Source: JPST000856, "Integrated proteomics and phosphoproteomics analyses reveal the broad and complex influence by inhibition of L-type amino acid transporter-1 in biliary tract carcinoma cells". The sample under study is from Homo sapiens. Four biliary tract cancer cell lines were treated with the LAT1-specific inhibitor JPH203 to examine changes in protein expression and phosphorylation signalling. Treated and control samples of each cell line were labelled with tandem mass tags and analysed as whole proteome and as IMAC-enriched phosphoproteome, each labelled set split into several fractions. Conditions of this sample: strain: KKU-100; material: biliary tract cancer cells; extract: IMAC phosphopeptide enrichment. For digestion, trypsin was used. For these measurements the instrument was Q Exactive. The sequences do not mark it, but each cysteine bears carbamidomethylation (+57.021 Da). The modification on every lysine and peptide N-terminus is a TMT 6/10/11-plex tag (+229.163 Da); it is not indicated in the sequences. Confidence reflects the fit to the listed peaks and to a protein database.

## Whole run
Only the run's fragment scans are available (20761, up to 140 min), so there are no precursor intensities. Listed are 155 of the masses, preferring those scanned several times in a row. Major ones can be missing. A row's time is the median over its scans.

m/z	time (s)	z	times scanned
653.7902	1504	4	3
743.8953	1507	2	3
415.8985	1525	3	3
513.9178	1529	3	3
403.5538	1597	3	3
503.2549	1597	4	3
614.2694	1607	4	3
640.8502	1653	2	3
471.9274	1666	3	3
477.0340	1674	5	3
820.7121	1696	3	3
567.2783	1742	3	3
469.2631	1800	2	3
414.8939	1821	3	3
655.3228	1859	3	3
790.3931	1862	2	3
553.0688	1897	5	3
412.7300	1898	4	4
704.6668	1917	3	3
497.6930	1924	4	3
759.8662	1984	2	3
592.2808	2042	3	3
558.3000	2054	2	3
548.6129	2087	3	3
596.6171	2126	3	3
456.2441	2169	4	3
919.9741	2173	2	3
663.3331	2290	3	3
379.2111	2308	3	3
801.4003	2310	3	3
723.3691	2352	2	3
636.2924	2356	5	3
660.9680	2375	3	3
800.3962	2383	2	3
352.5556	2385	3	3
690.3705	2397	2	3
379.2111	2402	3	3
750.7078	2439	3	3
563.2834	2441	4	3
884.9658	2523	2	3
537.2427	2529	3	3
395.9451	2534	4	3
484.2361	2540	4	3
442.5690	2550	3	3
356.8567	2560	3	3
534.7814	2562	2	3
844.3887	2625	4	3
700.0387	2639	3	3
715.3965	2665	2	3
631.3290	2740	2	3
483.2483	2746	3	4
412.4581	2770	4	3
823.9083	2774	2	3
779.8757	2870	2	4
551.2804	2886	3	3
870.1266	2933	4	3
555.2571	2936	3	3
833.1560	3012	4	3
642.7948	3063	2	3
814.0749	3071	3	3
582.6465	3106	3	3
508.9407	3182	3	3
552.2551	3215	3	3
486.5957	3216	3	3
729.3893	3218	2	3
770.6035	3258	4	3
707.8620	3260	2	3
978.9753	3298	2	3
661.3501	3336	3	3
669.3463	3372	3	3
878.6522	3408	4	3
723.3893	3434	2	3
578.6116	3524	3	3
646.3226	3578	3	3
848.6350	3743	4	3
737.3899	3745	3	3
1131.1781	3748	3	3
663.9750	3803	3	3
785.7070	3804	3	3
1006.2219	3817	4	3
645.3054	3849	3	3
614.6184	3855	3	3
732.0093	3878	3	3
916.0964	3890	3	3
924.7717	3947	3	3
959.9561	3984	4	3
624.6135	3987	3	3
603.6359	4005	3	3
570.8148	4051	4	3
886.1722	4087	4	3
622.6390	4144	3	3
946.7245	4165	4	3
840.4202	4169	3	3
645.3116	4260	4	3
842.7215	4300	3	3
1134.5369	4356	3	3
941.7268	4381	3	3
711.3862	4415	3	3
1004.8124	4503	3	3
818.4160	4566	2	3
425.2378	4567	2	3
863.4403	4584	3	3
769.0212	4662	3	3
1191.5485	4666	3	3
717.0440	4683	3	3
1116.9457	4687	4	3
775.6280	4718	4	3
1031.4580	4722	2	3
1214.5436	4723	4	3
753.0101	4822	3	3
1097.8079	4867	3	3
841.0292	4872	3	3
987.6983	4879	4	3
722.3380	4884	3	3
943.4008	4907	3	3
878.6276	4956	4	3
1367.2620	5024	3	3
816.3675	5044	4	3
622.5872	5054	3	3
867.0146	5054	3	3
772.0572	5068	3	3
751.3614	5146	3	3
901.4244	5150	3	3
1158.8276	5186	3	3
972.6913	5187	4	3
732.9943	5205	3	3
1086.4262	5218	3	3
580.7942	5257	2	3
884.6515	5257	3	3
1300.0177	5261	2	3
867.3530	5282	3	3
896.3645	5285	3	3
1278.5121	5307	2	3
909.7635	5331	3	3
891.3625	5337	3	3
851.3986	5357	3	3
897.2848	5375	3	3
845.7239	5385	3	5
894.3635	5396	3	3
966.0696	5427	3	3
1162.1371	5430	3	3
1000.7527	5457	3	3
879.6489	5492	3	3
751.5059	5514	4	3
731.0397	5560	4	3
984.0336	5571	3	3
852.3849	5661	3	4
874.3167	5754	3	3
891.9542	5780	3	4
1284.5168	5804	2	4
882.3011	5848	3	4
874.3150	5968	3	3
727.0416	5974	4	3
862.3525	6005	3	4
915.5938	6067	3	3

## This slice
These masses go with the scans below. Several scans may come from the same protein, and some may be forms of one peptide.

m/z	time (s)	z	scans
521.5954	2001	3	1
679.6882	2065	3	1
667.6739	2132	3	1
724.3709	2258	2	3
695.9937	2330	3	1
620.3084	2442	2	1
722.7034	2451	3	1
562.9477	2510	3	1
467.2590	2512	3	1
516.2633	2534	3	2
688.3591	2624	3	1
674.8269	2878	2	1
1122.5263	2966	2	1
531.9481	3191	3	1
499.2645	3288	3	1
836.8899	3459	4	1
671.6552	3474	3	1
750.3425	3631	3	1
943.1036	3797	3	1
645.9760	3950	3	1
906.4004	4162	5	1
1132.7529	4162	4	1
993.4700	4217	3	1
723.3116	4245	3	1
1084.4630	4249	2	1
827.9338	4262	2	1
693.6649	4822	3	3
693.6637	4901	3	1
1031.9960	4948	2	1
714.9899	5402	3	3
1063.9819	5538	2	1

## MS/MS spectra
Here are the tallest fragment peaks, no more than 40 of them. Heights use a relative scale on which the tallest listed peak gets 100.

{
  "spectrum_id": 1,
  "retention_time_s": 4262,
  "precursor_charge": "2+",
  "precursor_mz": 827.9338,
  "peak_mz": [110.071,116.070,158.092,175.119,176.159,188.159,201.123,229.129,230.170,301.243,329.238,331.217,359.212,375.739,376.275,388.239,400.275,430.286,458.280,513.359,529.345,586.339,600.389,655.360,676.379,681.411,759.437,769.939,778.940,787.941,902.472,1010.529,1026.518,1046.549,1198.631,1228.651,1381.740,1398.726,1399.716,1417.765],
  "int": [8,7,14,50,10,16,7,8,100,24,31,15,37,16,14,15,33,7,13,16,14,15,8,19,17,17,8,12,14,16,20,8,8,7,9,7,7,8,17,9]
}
Call: VALSS(ph)ETEVALAR
Match confidence: 0.95
From: Microtubule-associated protein 4 (MAP4, P27816)
Fragment ions: 158.092: y(1)-NH3, 175.119: y(1), 229.129: y(2)-NH3, 230.170: whole tag, 301.243: a(1), 329.238: b(1), 400.275: b(2), 513.359: b(3), 529.345: y(5), 600.389: b(4), 759.437: y(7), 778.940: prec-H3PO4^2, 1228.651: y(12)-H3PO4

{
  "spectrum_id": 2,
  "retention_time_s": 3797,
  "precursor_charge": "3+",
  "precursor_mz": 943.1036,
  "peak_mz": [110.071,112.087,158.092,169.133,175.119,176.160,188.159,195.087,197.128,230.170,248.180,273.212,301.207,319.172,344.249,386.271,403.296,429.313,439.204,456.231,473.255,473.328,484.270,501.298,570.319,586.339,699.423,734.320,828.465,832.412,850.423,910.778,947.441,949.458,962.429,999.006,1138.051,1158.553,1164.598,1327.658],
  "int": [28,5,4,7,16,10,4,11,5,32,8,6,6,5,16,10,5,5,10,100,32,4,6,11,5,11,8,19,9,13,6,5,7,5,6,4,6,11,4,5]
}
Call: RDS(ph)FDDRGPSLNPVLDYDHGSR
Match confidence: 0.95
From: Matrin-3 (MATR3, P43243)
Fragment ions: 110.071: immonium H, 112.087: immonium R-NH3, 158.092: y(1)-NH3, 169.133: internal PV-CO, 175.119: y(1), 195.087: internal HG, 197.128: internal PV, 230.170: whole tag, 319.172: y(3), 386.271: b(1), 439.204: y(4)-NH3, 456.231: y(4), 484.270: b(2)-NH3, 501.298: b(2), 570.319: b(3)-H3PO4, 734.320: y(6), 832.412: b(5)-H3PO4, 947.441: b(6)-H3PO4, 949.458: y(17)^2, 962.429: y(8), 1158.553: y(10)

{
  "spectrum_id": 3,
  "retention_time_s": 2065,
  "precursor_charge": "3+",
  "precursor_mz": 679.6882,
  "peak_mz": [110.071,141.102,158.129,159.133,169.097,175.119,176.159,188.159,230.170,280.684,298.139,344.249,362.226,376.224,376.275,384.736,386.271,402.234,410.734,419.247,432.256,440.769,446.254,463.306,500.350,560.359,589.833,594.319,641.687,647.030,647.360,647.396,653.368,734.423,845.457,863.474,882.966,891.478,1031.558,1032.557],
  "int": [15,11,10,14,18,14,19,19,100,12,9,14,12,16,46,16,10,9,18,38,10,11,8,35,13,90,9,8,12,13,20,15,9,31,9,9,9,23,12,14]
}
Call: RRPES(ph)APAESSPSK
Match confidence: 0.99
From: Son of sevenless homolog 1 (SOS1, Q07889)
Fragment ions: 141.102: internal AP-CO, 169.097: internal AP, 230.170: whole tag, 280.684: y(3)^2, 298.139: internal PAE, 376.224: b(4)-NH3^2, 376.275: y(1), 384.736: b(4)^2, 386.271: b(1), 419.247: b(5)-H3PO4^2, 463.306: y(2), 560.359: y(3), 647.030: prec-H3PO4^3, 647.360: prec-H3PO4^3 13C, 647.396: y(4), 734.423: y(5), 845.457: y(6)-H2O, 863.474: y(6), 1031.558: y(8), 1032.557: y(8) 13C

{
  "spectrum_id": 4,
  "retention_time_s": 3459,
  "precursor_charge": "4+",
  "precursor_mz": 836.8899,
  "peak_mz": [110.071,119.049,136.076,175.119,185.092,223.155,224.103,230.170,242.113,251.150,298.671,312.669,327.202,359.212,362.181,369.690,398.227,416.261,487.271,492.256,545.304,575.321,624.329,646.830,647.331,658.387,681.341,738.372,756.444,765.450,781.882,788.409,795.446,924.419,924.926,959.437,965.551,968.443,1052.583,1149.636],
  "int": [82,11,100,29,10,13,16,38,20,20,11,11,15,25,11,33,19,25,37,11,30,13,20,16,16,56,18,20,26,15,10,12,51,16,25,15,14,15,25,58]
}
Call: EQHNVSPRDS(ph)AEGNDSYPSGIHLELQR
Match confidence: 0.80
Also possible: EQHNVS(ph)PRDSAEGNDSYPSGIHLELQR (0.15)
The doubt is over which residue is modified.
From: Sulfate transporter (SLC26A2, P50443)
Fragment ions (top candidate): 110.071: immonium H, 136.076: immonium Y, 175.119: y(1), 185.092: internal SP, 223.155: internal IH-CO, 224.103: internal PSG-H2O, 230.170: whole tag, 242.113: internal PSG, 251.150: internal IH, 312.669: b(3)^2, 359.212: b(1), 369.690: b(4)^2, 398.227: y(6)^2, 416.261: y(3), 487.271: b(2), 492.256: internal PSGIH, 545.304: y(4), 575.321: y(10)^2, 624.329: b(3), 646.830: b(9)^2, 647.331: b(9)^2 13C, 658.387: y(5), 681.341: b(10)-H3PO4^2, 738.372: b(4), 795.446: y(6), 924.419: b(15)-H3PO4^2, 924.926: b(15)-H3PO4^2 13C, 965.551: y(8), 1052.583: y(9), 1149.636: y(10)

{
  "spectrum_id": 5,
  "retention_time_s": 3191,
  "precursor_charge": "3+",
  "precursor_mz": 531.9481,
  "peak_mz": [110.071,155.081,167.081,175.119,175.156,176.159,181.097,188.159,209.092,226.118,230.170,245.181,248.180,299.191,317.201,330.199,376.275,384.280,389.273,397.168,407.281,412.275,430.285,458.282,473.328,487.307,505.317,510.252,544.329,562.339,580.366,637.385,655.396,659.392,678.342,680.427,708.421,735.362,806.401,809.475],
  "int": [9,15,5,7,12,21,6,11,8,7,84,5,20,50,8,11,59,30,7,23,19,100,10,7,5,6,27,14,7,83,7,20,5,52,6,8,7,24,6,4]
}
Call: S(ph)IPAGAEPGEK
Match confidence: 0.99
From: Jupiter microtubule associated homolog 2 (JPT2, Q9H910)
Fragment ions: 155.081: internal PG, 226.118: internal PAG, 230.170: whole tag, 330.199: y(4)^2, 376.275: y(1), 397.168: b(1), 412.275: b(2)-H3PO4, 487.307: y(2)-H2O, 505.317: y(2), 510.252: b(2), 544.329: y(3)-H2O, 562.339: y(3), 580.366: b(4)-H3PO4, 637.385: b(5)-H3PO4, 659.392: y(4), 678.342: b(4), 708.421: b(6)-H3PO4, 735.362: b(5), 806.401: b(6)

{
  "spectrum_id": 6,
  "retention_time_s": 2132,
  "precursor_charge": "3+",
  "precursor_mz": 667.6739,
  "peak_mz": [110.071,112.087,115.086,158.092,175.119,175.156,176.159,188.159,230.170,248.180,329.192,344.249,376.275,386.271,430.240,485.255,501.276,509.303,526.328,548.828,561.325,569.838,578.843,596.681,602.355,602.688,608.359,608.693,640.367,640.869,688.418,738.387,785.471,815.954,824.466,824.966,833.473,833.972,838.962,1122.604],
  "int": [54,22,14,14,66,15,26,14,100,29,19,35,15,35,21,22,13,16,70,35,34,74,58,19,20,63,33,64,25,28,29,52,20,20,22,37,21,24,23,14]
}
Call: RAS(ph)PSKPAS(ph)APASR
Match confidence: 0.80
Also possible: RAS(ph)PS(ph)KPASAPASR (0.05)
The doubt is over which residue is modified.
From: Microtubule-associated protein 4 (MAP4, P27816)
Fragment ions (top candidate): 112.087: immonium R-NH3, 158.092: y(1)-NH3, 175.119: y(1), 230.170: whole tag, 386.271: b(1), 430.240: y(4), 501.276: y(5), 526.328: b(3)-H3PO4, 640.367: y(11)-H3PO4^2, 640.869: y(11)-H3PO4^2 13C, 738.387: y(8)-H3PO4

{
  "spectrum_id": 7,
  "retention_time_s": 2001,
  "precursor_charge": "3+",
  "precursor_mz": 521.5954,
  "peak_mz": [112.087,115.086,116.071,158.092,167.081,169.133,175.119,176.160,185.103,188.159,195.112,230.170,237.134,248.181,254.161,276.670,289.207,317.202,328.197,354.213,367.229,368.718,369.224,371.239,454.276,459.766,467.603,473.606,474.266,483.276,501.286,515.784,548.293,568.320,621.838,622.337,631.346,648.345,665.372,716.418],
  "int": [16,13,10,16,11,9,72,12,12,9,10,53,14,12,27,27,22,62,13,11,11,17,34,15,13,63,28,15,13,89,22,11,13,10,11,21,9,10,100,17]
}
Call: SPS(ph)PRPNM(ox)PVR
Match confidence: 0.95
From: 3'-5' RNA helicase YTHDC2 (YTHDC2, Q9H6S0)
Fragment ions: 112.087: immonium R-NH3, 158.092: y(1)-NH3, 175.119: y(1), 230.170: whole tag, 289.207: a(1), 317.202: b(1), 354.213: y(3)-NH3, 368.718: b(5)-H3PO4^2, 371.239: y(3), 454.276: y(4)-CH4SO, 474.266: b(7)-H3PO4^2, 483.276: b(3)-H3PO4, 568.320: y(5)-CH4SO, 665.372: y(6)-CH4SO

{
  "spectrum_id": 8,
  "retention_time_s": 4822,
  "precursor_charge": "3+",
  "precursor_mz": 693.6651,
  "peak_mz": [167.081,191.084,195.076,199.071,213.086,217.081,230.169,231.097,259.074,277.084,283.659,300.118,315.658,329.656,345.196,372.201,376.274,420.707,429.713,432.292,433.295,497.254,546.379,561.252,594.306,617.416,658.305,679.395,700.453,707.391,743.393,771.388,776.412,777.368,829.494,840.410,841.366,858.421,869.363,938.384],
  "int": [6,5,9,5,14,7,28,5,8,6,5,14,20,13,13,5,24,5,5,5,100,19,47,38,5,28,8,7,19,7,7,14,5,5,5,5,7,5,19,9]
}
Call: DM(ox)S(ph)PLSETEM(ox)ALGK
Match confidence: 0.99
From: Microtubule-associated protein 4 (MAP4, P27816)
Fragment ions: 199.071: internal SE-H2O, 213.086: internal ET-H2O, 217.081: internal SE, 230.169: whole tag, 231.097: internal ET, 259.074: internal EM(ox)-H2O, 277.084: internal EM(ox), 345.196: b(1), 376.274: y(1), 433.295: y(2), 546.379: y(3), 561.252: b(3)-H3PO4, 617.416: y(4), 658.305: b(4)-H3PO4, 700.453: y(5)-CH4SO, 771.388: b(5)-H3PO4, 829.494: y(6)-CH4SO, 841.366: a(5), 858.421: b(6)-H3PO4, 869.363: b(5), 938.384: b(6)-H2O

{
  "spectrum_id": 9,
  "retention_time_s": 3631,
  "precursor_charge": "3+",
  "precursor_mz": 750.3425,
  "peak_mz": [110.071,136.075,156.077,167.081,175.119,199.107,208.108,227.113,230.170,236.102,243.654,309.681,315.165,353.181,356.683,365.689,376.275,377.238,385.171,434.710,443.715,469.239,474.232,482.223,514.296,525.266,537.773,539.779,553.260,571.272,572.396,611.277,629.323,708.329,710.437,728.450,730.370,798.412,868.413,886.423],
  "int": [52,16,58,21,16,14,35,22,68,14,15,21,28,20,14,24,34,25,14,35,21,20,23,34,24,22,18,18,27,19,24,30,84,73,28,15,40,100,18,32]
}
Call: FHDTSS(ph)PLM(ox)VTPPSAEAH
Match confidence: 0.85
Also possible: FHDTS(ph)SPLM(ox)VTPPSAEAH (0.10)
The doubt is over which residue is modified.
From: Epidermal growth factor receptor substrate 15-like 1 (EPS15L1, Q9UBC2)
Fragment ions (top candidate): 110.071: immonium H, 156.077: y(1), 199.107: internal TP, 227.113: y(2), 230.170: whole tag, 315.165: b(3)^2, 353.181: internal PPSA, 356.683: b(4)-H2O^2, 365.689: b(4)^2, 377.238: b(1), 385.171: internal PSAE, 443.715: b(6)-H3PO4^2, 482.223: internal PPSAE, 514.296: b(2), 553.260: internal PPSAEA, 611.277: y(6), 629.323: b(3), 708.329: y(7), 730.370: b(4), 886.423: b(6)-H3PO4

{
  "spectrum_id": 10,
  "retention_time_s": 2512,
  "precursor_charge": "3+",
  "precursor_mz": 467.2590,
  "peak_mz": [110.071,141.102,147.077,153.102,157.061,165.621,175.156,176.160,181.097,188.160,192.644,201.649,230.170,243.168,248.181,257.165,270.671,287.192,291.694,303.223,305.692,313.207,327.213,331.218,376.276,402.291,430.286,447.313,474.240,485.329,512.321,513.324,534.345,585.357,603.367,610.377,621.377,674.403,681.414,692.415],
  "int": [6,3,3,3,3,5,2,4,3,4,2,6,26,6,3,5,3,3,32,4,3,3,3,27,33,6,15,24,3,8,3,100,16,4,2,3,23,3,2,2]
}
Call: TVT(ph)PASSAK
Match confidence: 0.99
From: Dihydropyrimidinase-related protein 2 (DPYSL2, Q16555)
Fragment ions: 230.170: whole tag, 303.223: a(1), 331.218: b(1), 376.276: y(1), 402.291: a(2), 430.286: b(2), 447.313: y(2), 513.324: b(3)-H3PO4, 534.345: y(3), 603.367: y(4)-H2O, 610.377: b(4)-H3PO4, 621.377: y(4), 674.403: y(5)-H2O, 681.414: b(5)-H3PO4, 692.415: y(5)

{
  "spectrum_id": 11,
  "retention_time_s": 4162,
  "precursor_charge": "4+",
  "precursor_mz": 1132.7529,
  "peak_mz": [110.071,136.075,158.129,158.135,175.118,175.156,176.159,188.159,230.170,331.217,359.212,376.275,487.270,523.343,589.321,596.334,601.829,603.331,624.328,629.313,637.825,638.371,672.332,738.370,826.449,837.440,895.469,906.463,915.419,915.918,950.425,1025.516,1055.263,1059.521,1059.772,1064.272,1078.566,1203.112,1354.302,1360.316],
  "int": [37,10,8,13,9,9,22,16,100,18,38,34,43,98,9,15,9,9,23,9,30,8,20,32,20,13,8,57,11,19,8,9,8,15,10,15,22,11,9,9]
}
Call: EQHNVS(ph)PRDS(ph)AEGNDSYPSGIHLELQRES(ph)STDFK
Match confidence: 0.25
Also possible: EQHNVS(ph)PRDS(ph)AEGNDS(ph)YPSGIHLELQRESSTDFK (0.10); EQHNVS(ph)PRDS(ph)AEGNDSYPS(ph)GIHLELQRESSTDFK (0.10); EQHNVS(ph)PRDSAEGNDS(ph)YPSGIHLELQRES(ph)STDFK (0.10)
The doubt is over which residue is modified.
From: Sulfate transporter (SLC26A2, P50443), if the peptide is right
Fragment ions (top candidate): 110.071: immonium H, 136.075: immonium Y, 230.170: whole tag, 331.217: a(1), 359.212: b(1), 376.275: y(1), 487.270: b(2), 523.343: y(2), 596.334: a(3), 624.328: b(3), 637.825: b(9)-H3PO4^2, 638.371: y(3), 738.370: b(4), 826.449: y(5), 837.440: b(5), 895.469: y(6)-H3PO4, 906.463: b(6)-H3PO4, 1203.112: y(19)-H3PO4^2

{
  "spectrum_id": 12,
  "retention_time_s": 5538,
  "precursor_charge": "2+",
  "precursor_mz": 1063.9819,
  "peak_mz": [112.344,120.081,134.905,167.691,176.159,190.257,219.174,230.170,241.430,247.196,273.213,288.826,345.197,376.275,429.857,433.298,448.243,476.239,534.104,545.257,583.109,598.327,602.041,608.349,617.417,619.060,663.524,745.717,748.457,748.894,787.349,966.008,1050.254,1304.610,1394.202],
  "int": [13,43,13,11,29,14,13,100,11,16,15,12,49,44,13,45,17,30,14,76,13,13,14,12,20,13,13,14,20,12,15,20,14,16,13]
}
Against scan 8, this peptide measures about 47.98 Da heavier. Shared peaks include that scan's b(1), y(1), y(2) and y(4).
Call: DMS(ph)PLS(ph)ETEMALGK
Match confidence: 0.55
Also possible: DMS(ph)PLSET(ph)EMALGK (0.40)
The doubt is over which residue is modified.
From: Microtubule-associated protein 4 (MAP4, P27816)
Fragment ions (top candidate): 230.170: whole tag, 345.197: b(1), 376.275: y(1), 433.298: y(2), 448.243: a(2), 476.239: b(2), 545.257: b(3)-H3PO4, 617.417: y(4), 748.457: y(5)

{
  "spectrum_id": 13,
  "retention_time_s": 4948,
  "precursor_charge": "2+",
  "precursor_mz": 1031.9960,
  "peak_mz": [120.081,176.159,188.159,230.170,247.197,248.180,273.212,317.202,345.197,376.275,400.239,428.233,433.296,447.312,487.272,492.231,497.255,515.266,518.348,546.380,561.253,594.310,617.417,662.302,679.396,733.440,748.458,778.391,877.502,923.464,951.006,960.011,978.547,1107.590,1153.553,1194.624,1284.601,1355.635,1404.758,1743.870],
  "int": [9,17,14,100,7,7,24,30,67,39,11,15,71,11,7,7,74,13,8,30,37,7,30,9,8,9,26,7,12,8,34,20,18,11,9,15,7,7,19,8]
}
Against scan 8, this peptide measures about 16.00 Da lighter. The peaks in common include scan 8's b(1), y(1), y(2), y(3) and y(4).
Call: DM(ox)S(ph)PLSETEMALGK
Match confidence: 0.99
From: Microtubule-associated protein 4 (MAP4, P27816)
Fragment ions: 230.170: whole tag, 317.202: a(1), 345.197: b(1), 376.275: y(1), 428.233: b(2)-CH4SO, 433.296: y(2), 492.231: b(2), 546.380: y(3), 561.253: b(3)-H3PO4, 617.417: y(4), 748.458: y(5), 877.502: y(6), 978.547: y(7), 1107.590: y(8), 1194.624: y(9), 1404.758: y(11)

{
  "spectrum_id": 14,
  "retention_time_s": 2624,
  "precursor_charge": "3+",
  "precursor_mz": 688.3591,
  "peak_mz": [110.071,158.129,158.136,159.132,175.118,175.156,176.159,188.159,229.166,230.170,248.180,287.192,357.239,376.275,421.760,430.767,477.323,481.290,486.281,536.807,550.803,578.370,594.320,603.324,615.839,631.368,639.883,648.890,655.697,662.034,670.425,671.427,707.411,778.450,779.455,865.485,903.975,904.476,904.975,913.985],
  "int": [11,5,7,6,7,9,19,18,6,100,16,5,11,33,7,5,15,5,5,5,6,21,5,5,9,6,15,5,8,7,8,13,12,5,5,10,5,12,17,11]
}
Call: GKS(ph)EEESAETTK
Match confidence: 0.90
From: ATP-dependent RNA helicase DDX18 (DDX18, Q9NVP1)
Fragment ions: 230.170: whole tag, 287.192: b(1), 357.239: b(3)-H3PO4^2, 376.275: y(1), 421.760: b(4)-H3PO4^2, 477.323: y(2), 486.281: b(5)-H3PO4^2, 550.803: b(6)-H3PO4^2, 578.370: y(3), 594.320: b(7)-H3PO4^2, 655.697: prec-H3PO4^3, 707.411: y(4), 778.450: y(5), 779.455: y(5) 13C, 865.485: y(6)

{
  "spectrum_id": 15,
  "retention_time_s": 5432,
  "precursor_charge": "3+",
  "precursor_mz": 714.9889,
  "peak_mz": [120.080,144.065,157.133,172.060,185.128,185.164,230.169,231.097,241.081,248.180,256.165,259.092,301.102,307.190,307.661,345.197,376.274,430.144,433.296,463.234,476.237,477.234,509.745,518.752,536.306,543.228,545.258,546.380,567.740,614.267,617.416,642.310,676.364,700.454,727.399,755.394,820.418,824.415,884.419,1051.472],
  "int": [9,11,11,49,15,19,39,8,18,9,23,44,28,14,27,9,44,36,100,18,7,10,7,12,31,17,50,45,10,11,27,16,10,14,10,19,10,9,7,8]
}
Relative to scan 8, the neutral mass is about 63.97 Da heavier. Recurring here: scan 8's b(1), y(1), y(2), y(3) and y(4).
Call: DMS(ph)PLSET(ph)EM(ox)ALGK
Match confidence: 0.55
Also possible: DMS(ph)PLS(ph)ETEM(ox)ALGK (0.45)
The doubt is over which residue is modified.
From: Microtubule-associated protein 4 (MAP4, P27816)
Fragment ions (top candidate): 230.169: whole tag, 345.197: b(1), 376.274: y(1), 433.296: y(2), 476.237: b(2), 545.258: b(3)-H3PO4, 546.380: y(3), 617.416: y(4), 642.310: b(4)-H3PO4, 700.454: y(5)-CH4SO, 755.394: b(5)-H3PO4

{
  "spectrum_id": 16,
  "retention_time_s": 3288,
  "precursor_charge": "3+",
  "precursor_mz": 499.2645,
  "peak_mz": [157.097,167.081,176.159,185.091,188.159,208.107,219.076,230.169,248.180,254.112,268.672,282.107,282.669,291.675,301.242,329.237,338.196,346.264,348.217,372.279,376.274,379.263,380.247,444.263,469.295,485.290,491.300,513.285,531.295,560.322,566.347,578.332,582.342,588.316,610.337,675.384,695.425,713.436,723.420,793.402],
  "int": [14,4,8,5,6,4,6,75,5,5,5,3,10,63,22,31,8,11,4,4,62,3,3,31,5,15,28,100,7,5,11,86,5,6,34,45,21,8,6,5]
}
Call: VDS(ph)PLPSDK
Match confidence: 0.99
From: Transmembrane protein 115 (TMEM115, Q12893)
Fragment ions: 157.097: internal PS-CO, 167.081: internal PS-H2O, 185.091: internal PS, 230.169: whole tag, 301.242: a(1), 329.237: b(1), 338.196: y(4)^2, 376.274: y(1), 444.263: b(2), 491.300: y(2), 513.285: b(3)-H3PO4, 560.322: y(3)-H2O, 578.332: y(3), 610.337: b(4)-H3PO4, 675.384: y(4), 723.420: b(5)-H3PO4

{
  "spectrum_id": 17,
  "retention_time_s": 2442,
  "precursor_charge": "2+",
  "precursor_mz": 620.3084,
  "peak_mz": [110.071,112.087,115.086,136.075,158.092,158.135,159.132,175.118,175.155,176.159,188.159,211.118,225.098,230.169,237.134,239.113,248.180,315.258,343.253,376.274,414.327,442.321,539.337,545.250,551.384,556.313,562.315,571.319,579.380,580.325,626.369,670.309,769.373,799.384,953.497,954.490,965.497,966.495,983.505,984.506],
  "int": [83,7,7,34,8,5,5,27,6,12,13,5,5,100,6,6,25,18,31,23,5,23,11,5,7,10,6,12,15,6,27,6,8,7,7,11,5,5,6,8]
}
Call: IVHSS(ph)MTR
Match confidence: 0.40
Also possible: IVHS(ph)SMTR (0.30); IVHSSMT(ph)R (0.25)
The doubt is over which residue is modified.
From: Serine/threonine-protein phosphatase PGAM5, mitochondrial (PGAM5, Q96HS1)
Fragment ions (top candidate): 110.071: immonium H, 112.087: immonium R-NH3, 158.092: y(1)-NH3, 175.118: y(1), 230.169: whole tag, 315.258: a(1), 343.253: b(1), 414.327: a(2), 442.321: b(2), 551.384: a(3), 571.319: prec-H3PO4^2, 579.380: b(3), 799.384: y(7)-H3PO4

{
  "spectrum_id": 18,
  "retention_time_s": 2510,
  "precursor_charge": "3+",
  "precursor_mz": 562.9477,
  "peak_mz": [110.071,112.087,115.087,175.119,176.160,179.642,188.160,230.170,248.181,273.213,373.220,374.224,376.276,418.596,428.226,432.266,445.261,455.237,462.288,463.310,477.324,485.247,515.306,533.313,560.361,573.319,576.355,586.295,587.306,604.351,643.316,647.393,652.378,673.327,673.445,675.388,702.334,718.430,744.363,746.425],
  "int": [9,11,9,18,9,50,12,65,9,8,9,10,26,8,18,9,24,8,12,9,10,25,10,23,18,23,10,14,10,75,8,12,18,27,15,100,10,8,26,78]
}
Call: TTTAAAVASTGPSS(ph)R
Match confidence: 0.60
Also possible: TTTAAAVASTGPS(ph)SR (0.40)
The doubt is over which residue is modified.
From: Microtubule-associated protein 4 (MAP4, P27816)
Fragment ions (top candidate): 112.087: immonium R-NH3, 175.119: y(1), 230.170: whole tag, 428.226: y(4)-H3PO4, 432.266: b(2), 485.247: y(5)-H3PO4, 515.306: b(3)-H2O, 533.313: b(3), 576.355: a(4), 586.295: y(6)-H3PO4, 604.351: b(4), 647.393: a(5), 673.327: y(7)-H3PO4, 675.388: b(5), 718.430: a(6), 744.363: y(8)-H3PO4, 746.425: b(6)

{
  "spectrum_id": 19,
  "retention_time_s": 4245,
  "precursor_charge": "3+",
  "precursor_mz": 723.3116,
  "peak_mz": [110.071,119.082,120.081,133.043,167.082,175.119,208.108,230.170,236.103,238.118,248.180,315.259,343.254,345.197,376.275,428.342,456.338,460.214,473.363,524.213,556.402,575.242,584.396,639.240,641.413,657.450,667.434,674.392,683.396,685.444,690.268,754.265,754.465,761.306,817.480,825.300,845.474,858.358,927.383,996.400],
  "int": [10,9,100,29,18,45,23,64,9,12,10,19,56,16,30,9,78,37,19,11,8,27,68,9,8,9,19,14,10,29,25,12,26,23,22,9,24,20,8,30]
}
Call: LLQTCFSS(ph)PADDSM(ox)DR
Match confidence: 0.75
Also possible: LLQTCFS(ph)SPADDSM(ox)DR (0.25)
The doubt is over which residue is modified.
From: Hsp70-binding protein 1 (HSPBP1, Q9NZL4)
Fragment ions (top candidate): 120.081: immonium F, 133.043: immonium C(cam), 175.119: y(1), 230.170: whole tag, 315.259: a(1), 343.254: b(1), 428.342: a(2), 456.338: b(2), 460.214: y(4)-CH4SO, 524.213: y(4), 556.402: a(3), 575.242: y(5)-CH4SO, 584.396: b(3), 639.240: y(5), 657.450: a(4), 667.434: b(4)-H2O, 685.444: b(4), 690.268: y(6)-CH4SO, 754.265: y(6), 761.306: y(7)-CH4SO, 817.480: a(5), 825.300: y(7), 845.474: b(5), 858.358: y(8)-CH4SO

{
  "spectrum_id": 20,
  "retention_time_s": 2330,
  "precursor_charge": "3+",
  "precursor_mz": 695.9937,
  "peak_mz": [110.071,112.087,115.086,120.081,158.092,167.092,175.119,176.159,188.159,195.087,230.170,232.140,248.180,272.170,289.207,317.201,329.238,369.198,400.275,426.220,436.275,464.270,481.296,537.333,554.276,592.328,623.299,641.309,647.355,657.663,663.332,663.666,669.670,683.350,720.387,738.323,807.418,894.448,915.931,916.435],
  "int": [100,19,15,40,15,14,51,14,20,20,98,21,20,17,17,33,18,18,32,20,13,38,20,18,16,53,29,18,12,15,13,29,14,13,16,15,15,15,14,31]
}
Call: SFQQSSLSRDS(ph)QGHGR
Match confidence: 0.85
Also possible: SFQQSSLS(ph)RDSQGHGR (0.10)
The doubt is over which residue is modified.
From: Matrin-3 (MATR3, P43243)
Fragment ions (top candidate): 110.071: immonium H, 112.087: immonium R-NH3, 120.081: immonium F, 158.092: y(1)-NH3, 167.092: internal GH-CO, 175.119: y(1), 195.087: internal GH, 230.170: whole tag, 232.140: y(2), 289.207: a(1), 317.201: b(1), 369.198: y(3), 426.220: y(4), 436.275: a(2), 464.270: b(2), 554.276: y(5), 592.328: b(3), 623.299: y(6)-H3PO4, 663.332: prec-H3PO4^3, 663.666: prec-H3PO4^3 13C, 683.350: b(10)^2, 720.387: b(4), 738.323: y(7)-H3PO4, 807.418: b(5), 894.448: b(6)

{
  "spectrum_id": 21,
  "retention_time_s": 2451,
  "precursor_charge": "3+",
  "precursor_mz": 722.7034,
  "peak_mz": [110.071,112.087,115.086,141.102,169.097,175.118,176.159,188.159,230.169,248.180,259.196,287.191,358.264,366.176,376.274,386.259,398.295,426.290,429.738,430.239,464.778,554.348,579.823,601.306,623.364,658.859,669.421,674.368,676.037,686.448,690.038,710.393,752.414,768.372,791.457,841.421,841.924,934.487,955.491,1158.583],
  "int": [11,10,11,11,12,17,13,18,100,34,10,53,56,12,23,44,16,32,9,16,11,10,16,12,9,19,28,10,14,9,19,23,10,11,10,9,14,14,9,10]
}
Call: PVPERPAAGPDS(ph)PRPGTR
Match confidence: 0.60
From: Isoform D of Interferon regulatory factor 7 (IRF7, Q92985-4), if the peptide is right
Fragment ions: 112.087: immonium R-NH3, 175.118: y(1), 230.169: whole tag, 398.295: a(2), 426.290: b(2), 430.239: y(4), 658.859: b(11)^2, 690.038: prec-H3PO4^3, 752.414: y(7)-H3PO4, 791.457: b(5)-NH3

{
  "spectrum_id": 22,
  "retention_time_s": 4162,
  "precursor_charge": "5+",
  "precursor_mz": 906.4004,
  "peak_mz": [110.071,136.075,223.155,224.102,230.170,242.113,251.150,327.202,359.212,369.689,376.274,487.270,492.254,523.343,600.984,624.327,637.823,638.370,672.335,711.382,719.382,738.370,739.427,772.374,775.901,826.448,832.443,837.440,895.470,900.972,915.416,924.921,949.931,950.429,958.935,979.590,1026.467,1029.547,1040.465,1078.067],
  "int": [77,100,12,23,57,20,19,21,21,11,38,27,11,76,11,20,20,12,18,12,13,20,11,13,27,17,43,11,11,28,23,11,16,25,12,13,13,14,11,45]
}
Call: EQHNVS(ph)PRDSAEGNDS(ph)YPSGIHLELQRES(ph)STDFK
Match confidence: 0.40
Also possible: EQHNVS(ph)PRDS(ph)AEGNDSYPSGIHLELQRES(ph)STDFK (0.30); EQHNVS(ph)PRDSAEGNDSY(ph)PSGIHLELQRES(ph)STDFK (0.10); EQHNVS(ph)PRDSAEGNDSYPS(ph)GIHLELQRES(ph)STDFK (0.05)
The doubt is over which residue is modified.
From: Sulfate transporter (SLC26A2, P50443)
Fragment ions (top candidate): 110.071: immonium H, 136.075: immonium Y, 223.155: internal IH-CO, 224.102: internal PSG-H2O, 230.170: whole tag, 242.113: internal PSG, 251.150: internal IH, 359.212: b(1), 369.689: b(4)^2, 376.274: y(1), 487.270: b(2), 492.254: internal PSGIH, 523.343: y(2), 624.327: b(3), 637.823: b(9)-H3PO4^2, 638.370: y(3), 711.382: y(10)-H3PO4^2, 738.370: b(4), 775.901: y(11)-H3PO4^2, 826.448: y(5), 832.443: y(12)-H3PO4^2, 837.440: b(5), 895.470: y(6)-H3PO4, 900.972: y(13)-H3PO4^2, 1029.547: y(16)-H3PO4^2, 1078.067: y(17)-H3PO4^2

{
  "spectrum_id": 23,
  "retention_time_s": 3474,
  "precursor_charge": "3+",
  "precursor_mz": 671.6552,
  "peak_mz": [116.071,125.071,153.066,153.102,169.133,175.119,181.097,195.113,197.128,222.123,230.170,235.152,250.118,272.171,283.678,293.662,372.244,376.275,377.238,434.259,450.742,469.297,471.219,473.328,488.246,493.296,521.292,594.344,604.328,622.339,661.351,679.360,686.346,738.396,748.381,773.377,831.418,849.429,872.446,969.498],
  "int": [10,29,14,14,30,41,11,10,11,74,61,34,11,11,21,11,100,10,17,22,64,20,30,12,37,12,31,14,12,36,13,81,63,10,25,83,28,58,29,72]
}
Call: FGSTGST(ph)PPVSPTPSER
Match confidence: 0.75
Also possible: FGSTGS(ph)TPPVSPTPSER (0.20)
The doubt is over which residue is modified.
From: Myocardin-related transcription factor A (MRTFA, Q969V6)
Fragment ions (top candidate): 169.133: internal PV-CO, 175.119: y(1), 195.113: internal PP, 197.128: internal PV, 230.170: whole tag, 377.238: b(1), 434.259: b(2), 471.219: y(4)-NH3, 488.246: y(4), 493.296: a(3), 521.292: b(3), 594.344: a(4), 604.328: b(4)-H2O, 622.339: b(4), 661.351: b(5)-H2O, 679.360: b(5), 686.346: y(6), 748.381: b(6)-H2O, 773.377: y(7), 849.429: b(7)-H3PO4, 872.446: y(8), 969.498: y(9)

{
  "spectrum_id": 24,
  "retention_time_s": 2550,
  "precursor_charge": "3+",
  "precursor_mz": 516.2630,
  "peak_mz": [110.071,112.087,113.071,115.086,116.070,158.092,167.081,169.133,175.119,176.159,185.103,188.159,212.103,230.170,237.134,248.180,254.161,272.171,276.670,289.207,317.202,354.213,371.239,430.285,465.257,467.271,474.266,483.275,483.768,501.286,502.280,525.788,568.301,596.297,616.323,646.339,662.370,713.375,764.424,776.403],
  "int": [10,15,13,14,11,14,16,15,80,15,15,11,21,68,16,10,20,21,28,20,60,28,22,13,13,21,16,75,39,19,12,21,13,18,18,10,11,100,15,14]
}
Against scan 7, the neutral mass is about 16.00 Da lighter. Recurring here: that scan's b(1), y(1) and y(3).
Call: SPS(ph)PRPNMPVR
Match confidence: 0.99
From: 3'-5' RNA helicase YTHDC2 (YTHDC2, Q9H6S0)
Fragment ions: 112.087: immonium R-NH3, 158.092: y(1)-NH3, 175.119: y(1), 212.103: internal PN, 230.170: whole tag, 254.161: internal PR, 289.207: a(1), 317.202: b(1), 354.213: y(3)-NH3, 371.239: y(3), 465.257: internal PRPN, 474.266: b(7)-H3PO4^2, 483.275: b(3)-H3PO4, 483.768: y(8)^2, 502.280: y(4), 596.297: internal PRPNM, 616.323: y(5), 713.375: y(6)

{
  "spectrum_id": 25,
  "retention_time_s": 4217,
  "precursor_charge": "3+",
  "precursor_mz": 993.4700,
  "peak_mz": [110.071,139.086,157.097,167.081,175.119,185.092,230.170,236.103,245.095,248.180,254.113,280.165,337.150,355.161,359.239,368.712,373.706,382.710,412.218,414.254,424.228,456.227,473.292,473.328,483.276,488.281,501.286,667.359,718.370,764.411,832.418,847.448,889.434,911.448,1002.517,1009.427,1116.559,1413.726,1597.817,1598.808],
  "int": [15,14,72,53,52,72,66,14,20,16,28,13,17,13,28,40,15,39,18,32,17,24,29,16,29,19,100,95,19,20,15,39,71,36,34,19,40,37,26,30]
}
Call: PSSPS(ph)PM(ox)PSSTPSPSLNLGNTEEAIR
Match confidence: 0.95
From: Caveolae-associated protein 2 (CAVIN2, O95810)
Fragment ions: 157.097: internal SP-CO, 167.081: internal SP-H2O, 175.119: y(1), 185.092: internal SP, 230.170: whole tag, 245.095: internal PM(ox), 359.239: y(3), 412.218: internal PSLN, 414.254: b(2), 473.292: a(3), 483.276: b(3)-H2O, 488.281: y(4), 501.286: b(3), 667.359: b(5)-H3PO4, 718.370: y(6), 764.411: b(6)-H3PO4, 832.418: y(7), 889.434: y(8), 911.448: b(7)-H3PO4, 1002.517: y(9), 1009.427: b(7), 1116.559: y(10), 1413.726: y(13), 1597.817: y(15), 1598.808: y(15) 13C

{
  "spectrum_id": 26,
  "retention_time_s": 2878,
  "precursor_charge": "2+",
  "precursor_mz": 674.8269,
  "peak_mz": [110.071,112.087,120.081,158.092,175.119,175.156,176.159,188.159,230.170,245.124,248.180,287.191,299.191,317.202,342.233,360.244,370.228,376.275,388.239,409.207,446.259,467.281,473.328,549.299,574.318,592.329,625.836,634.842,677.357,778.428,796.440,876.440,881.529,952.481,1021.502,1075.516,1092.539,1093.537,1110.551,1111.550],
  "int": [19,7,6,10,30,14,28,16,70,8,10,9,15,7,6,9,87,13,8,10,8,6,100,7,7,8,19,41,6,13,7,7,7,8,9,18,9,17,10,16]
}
Call: S(ph)FQQSSLSR
Match confidence: 0.99
From: Matrin-3 (MATR3, P43243)
Fragment ions: 112.087: immonium R-NH3, 120.081: immonium F, 158.092: y(1)-NH3, 175.119: y(1), 230.170: whole tag, 245.124: y(2)-NH3, 446.259: b(2)-H3PO4, 549.299: y(5), 574.318: b(3)-H3PO4, 625.836: prec-H3PO4^2, 677.357: y(6), 876.440: b(6)-H3PO4, 952.481: y(8)

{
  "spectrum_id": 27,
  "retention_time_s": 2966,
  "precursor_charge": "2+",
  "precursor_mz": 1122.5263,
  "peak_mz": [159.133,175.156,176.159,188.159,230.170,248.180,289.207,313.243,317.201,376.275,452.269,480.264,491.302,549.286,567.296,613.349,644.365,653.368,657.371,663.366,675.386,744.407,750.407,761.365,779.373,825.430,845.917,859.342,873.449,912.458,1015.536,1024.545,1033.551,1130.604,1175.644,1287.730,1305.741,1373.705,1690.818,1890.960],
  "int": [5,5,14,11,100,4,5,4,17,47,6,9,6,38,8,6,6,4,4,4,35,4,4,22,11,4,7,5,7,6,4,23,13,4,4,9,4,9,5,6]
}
Call: SYS(ph)PDGKES(ph)PSDK
Match confidence: 0.99
From: Matrin-3 (MATR3, P43243)
Fragment ions: 230.170: whole tag, 289.207: a(1), 317.201: b(1), 376.275: y(1), 452.269: a(2), 480.264: b(2), 491.302: y(2), 549.286: b(3)-H3PO4, 644.365: y(8)-H3PO4^2, 657.371: y(4)-H2O, 675.386: y(4), 744.407: y(5)-H3PO4, 750.407: y(10)-H3PO4^2, 761.365: b(5)-H3PO4, 859.342: b(5), 873.449: y(6)-H3PO4, 1175.644: b(7)-H3PO4, 1287.730: y(8)-H3PO4

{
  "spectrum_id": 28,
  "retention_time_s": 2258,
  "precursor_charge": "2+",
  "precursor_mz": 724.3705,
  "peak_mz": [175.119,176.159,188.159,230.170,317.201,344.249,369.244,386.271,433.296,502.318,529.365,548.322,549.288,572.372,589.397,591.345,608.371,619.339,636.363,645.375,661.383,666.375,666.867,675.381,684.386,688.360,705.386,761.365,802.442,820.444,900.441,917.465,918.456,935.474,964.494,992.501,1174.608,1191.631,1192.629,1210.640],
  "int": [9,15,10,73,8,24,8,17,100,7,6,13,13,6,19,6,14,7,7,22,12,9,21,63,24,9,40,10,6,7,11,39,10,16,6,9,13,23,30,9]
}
Call: RSYS(ph)PDGK
Match confidence: 0.99
From: Matrin-3 (MATR3, P43243)
Fragment ions: 230.170: whole tag, 386.271: b(1), 433.296: y(2), 548.322: y(3), 608.371: a(3), 619.339: b(3)-NH3, 636.363: b(3), 645.375: y(4), 675.381: prec-H3PO4^2, 705.386: b(4)-H3PO4, 802.442: b(5)-H3PO4, 917.465: b(6)-H3PO4, 964.494: y(7)-H3PO4

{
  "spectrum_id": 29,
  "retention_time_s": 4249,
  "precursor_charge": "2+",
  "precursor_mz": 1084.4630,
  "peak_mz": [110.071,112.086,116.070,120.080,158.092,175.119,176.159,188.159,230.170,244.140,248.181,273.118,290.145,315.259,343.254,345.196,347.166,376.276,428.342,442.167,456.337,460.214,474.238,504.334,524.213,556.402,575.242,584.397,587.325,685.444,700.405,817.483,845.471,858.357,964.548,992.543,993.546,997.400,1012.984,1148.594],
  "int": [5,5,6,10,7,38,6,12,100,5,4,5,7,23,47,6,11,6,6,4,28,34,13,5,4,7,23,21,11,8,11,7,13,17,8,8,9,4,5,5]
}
Call: LLQTCFSS(ph)PADDSM(ox)DR
Match confidence: 0.75
Also possible: LLQTCFS(ph)SPADDSM(ox)DR (0.20)
The doubt is over which residue is modified.
From: Hsp70-binding protein 1 (HSPBP1, Q9NZL4)
Fragment ions (top candidate): 112.086: immonium R-NH3, 120.080: immonium F, 158.092: y(1)-NH3, 175.119: y(1), 230.170: whole tag, 273.118: y(2)-NH3, 290.145: y(2), 315.259: a(1), 343.254: b(1), 428.342: a(2), 456.337: b(2), 460.214: y(4)-CH4SO, 524.213: y(4), 556.402: a(3), 575.242: y(5)-CH4SO, 584.397: b(3), 685.444: b(4), 817.483: a(5), 845.471: b(5), 858.357: y(8)-CH4SO, 964.548: a(6), 992.543: b(6), 993.546: b(6) 13C, 1148.594: b(8)-H3PO4

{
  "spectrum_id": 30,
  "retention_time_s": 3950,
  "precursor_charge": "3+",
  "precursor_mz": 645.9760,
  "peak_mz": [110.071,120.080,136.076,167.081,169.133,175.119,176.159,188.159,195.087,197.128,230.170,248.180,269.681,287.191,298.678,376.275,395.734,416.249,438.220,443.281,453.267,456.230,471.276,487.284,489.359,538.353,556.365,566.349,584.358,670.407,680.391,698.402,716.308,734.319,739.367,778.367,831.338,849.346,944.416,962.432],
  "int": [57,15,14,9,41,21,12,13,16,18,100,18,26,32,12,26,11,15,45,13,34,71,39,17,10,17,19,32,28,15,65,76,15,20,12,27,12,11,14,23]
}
Relative to scan 2, this peptide measures about 891.38 Da lighter. Recurring here: scan 2's y(1), y(4), y(6) and y(8).
Call: GPS(ph)LNPVLDYDHGSR
Match confidence: 0.55
Also possible: GPSLNPVLDYDHGS(ph)R (0.45)
The doubt is over which residue is modified.
From: Matrin-3 (MATR3, P43243)
Fragment ions (top candidate): 110.071: immonium H, 136.076: immonium Y, 169.133: internal PV-CO, 175.119: y(1), 195.087: internal HG, 197.128: internal PV, 230.170: whole tag, 287.191: b(1), 438.220: y(4)-H2O, 453.267: b(3)-H3PO4, 456.230: y(4), 566.349: b(4)-H3PO4, 680.391: b(5)-H3PO4, 716.308: y(6)-H2O, 734.319: y(6), 778.367: b(5), 831.338: y(7)-H2O, 849.346: y(7), 944.416: y(8)-H2O, 962.432: y(8)

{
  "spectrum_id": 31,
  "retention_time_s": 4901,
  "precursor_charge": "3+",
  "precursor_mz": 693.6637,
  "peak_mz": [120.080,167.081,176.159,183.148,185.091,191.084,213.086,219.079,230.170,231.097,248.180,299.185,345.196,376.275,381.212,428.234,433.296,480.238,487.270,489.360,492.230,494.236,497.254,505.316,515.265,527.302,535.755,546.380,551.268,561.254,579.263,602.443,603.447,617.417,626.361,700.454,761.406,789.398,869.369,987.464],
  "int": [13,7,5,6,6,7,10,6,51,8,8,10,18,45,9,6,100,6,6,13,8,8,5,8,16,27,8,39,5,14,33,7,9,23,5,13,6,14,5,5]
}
Same precursor as scan 8. A modification may sit on another residue here, which would move the fragments between the two sites. Shared peaks include that scan's b(1), y(1), y(2), y(3) and y(4).
Call: DM(ox)SPLS(ph)ETEM(ox)ALGK
Match confidence: 0.85
Also possible: DM(ox)SPLSET(ph)EM(ox)ALGK (0.05)
The doubt is over which residue is modified.
From: Microtubule-associated protein 4 (MAP4, P27816)
Fragment ions (top candidate): 167.081: internal SP-H2O, 185.091: internal SP, 191.084: internal M(ox)A-CO, 213.086: internal ET-H2O, 219.079: internal M(ox)A, 230.170: whole tag, 231.097: internal ET, 345.196: b(1), 376.275: y(1), 428.234: b(2)-CH4SO, 433.296: y(2), 492.230: b(2), 515.265: b(3)-CH4SO, 546.380: y(3), 551.268: a(3), 561.254: b(3)-H2O, 579.263: b(3), 617.417: y(4), 700.454: y(5)-CH4SO, 761.406: a(5), 789.398: b(5), 987.464: b(7)-H3PO4

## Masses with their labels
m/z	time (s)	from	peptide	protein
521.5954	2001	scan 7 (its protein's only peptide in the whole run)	SPS(ph)PRPNM(ox)PVR	YTHDC2 (rests on one peptide)
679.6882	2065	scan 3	RRPES(ph)APAESSPSK	SOS1
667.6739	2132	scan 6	RAS(ph)PSKPAS(ph)APASR (site uncertain)	MAP4
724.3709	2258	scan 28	RSYS(ph)PDGK	MATR3
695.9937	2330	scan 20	SFQQSSLSRDS(ph)QGHGR (site uncertain)	MATR3
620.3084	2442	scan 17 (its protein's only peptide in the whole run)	IVHSS(ph)MTR (site uncertain)	PGAM5 (rests on one peptide)
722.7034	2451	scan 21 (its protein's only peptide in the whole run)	PVPERPAAGPDS(ph)PRPGTR (uncertain)	IRF7, if the peptide is right (rests on one peptide)
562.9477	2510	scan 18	TTTAAAVASTGPSS(ph)R (site uncertain)	MAP4
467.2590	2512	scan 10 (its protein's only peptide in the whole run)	TVT(ph)PASSAK	DPYSL2 (rests on one peptide)
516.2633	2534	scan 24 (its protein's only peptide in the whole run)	SPS(ph)PRPNMPVR	YTHDC2 (rests on one peptide)
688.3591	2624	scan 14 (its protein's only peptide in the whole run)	GKS(ph)EEESAETTK	DDX18 (rests on one peptide)
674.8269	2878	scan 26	S(ph)FQQSSLSR	MATR3
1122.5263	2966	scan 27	SYS(ph)PDGKES(ph)PSDK	MATR3
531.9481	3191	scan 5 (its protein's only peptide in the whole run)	S(ph)IPAGAEPGEK	JPT2 (rests on one peptide)
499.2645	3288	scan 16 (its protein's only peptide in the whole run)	VDS(ph)PLPSDK	TMEM115 (rests on one peptide)
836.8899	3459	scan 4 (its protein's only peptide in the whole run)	EQHNVSPRDS(ph)AEGNDSYPSGIHLELQR (site uncertain)	SLC26A2 (rests on one peptide)
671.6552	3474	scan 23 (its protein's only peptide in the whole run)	FGSTGST(ph)PPVSPTPSER (site uncertain)	MRTFA (rests on one peptide)
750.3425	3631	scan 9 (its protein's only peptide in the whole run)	FHDTSS(ph)PLM(ox)VTPPSAEAH (site uncertain)	EPS15L1 (rests on one peptide)
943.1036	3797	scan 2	RDS(ph)FDDRGPSLNPVLDYDHGSR	MATR3
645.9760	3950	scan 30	GPS(ph)LNPVLDYDHGSR (site uncertain)	MATR3
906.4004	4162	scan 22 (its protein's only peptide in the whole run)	EQHNVS(ph)PRDSAEGNDS(ph)YPSGIHLELQRES(ph)STDFK (site uncertain)	SLC26A2 (rests on one peptide)
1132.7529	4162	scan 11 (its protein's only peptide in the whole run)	EQHNVS(ph)PRDS(ph)AEGNDSYPSGIHLELQRES(ph)STDFK (only a guess)	SLC26A2, if the peptide is right (rests on one peptide)
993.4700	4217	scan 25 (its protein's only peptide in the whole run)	PSSPS(ph)PM(ox)PSSTPSPSLNLGNTEEAIR	CAVIN2 (rests on one peptide)
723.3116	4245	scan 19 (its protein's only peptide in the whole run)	LLQTCFSS(ph)PADDSM(ox)DR (site uncertain)	HSPBP1 (rests on one peptide)
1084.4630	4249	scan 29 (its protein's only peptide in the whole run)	LLQTCFSS(ph)PADDSM(ox)DR (site uncertain)	HSPBP1 (rests on one peptide)
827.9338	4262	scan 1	VALSS(ph)ETEVALAR	MAP4
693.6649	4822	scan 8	DM(ox)S(ph)PLSETEM(ox)ALGK	MAP4
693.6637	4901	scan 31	DM(ox)SPLS(ph)ETEM(ox)ALGK (site uncertain)	MAP4
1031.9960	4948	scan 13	DM(ox)S(ph)PLSETEMALGK	MAP4
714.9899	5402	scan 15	DMS(ph)PLSET(ph)EM(ox)ALGK (site uncertain)	MAP4
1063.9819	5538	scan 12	DMS(ph)PLS(ph)ETEMALGK (site uncertain)	MAP4

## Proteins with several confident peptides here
- Scans 1, 6, 8, 12, 13, 15, 18 and 31: 4 peptides of Microtubule-associated protein 4 (MAP4, P27816). These scans cover residues 436-448, 505-518, 785-798 and 810-824 of its 1152 residues.
- Scans 2, 20, 26, 27, 28 and 30: 6 peptides of Matrin-3 (MATR3, P43243). These scans cover residues 4-19, 186-207 and 595-608 of its 847 residues.
- Scans 4 and 22: 2 peptides of Sulfate transporter (SLC26A2, P50443). These scans cover residues 7-40 of its 739 residues. Scan 11 may belong here too.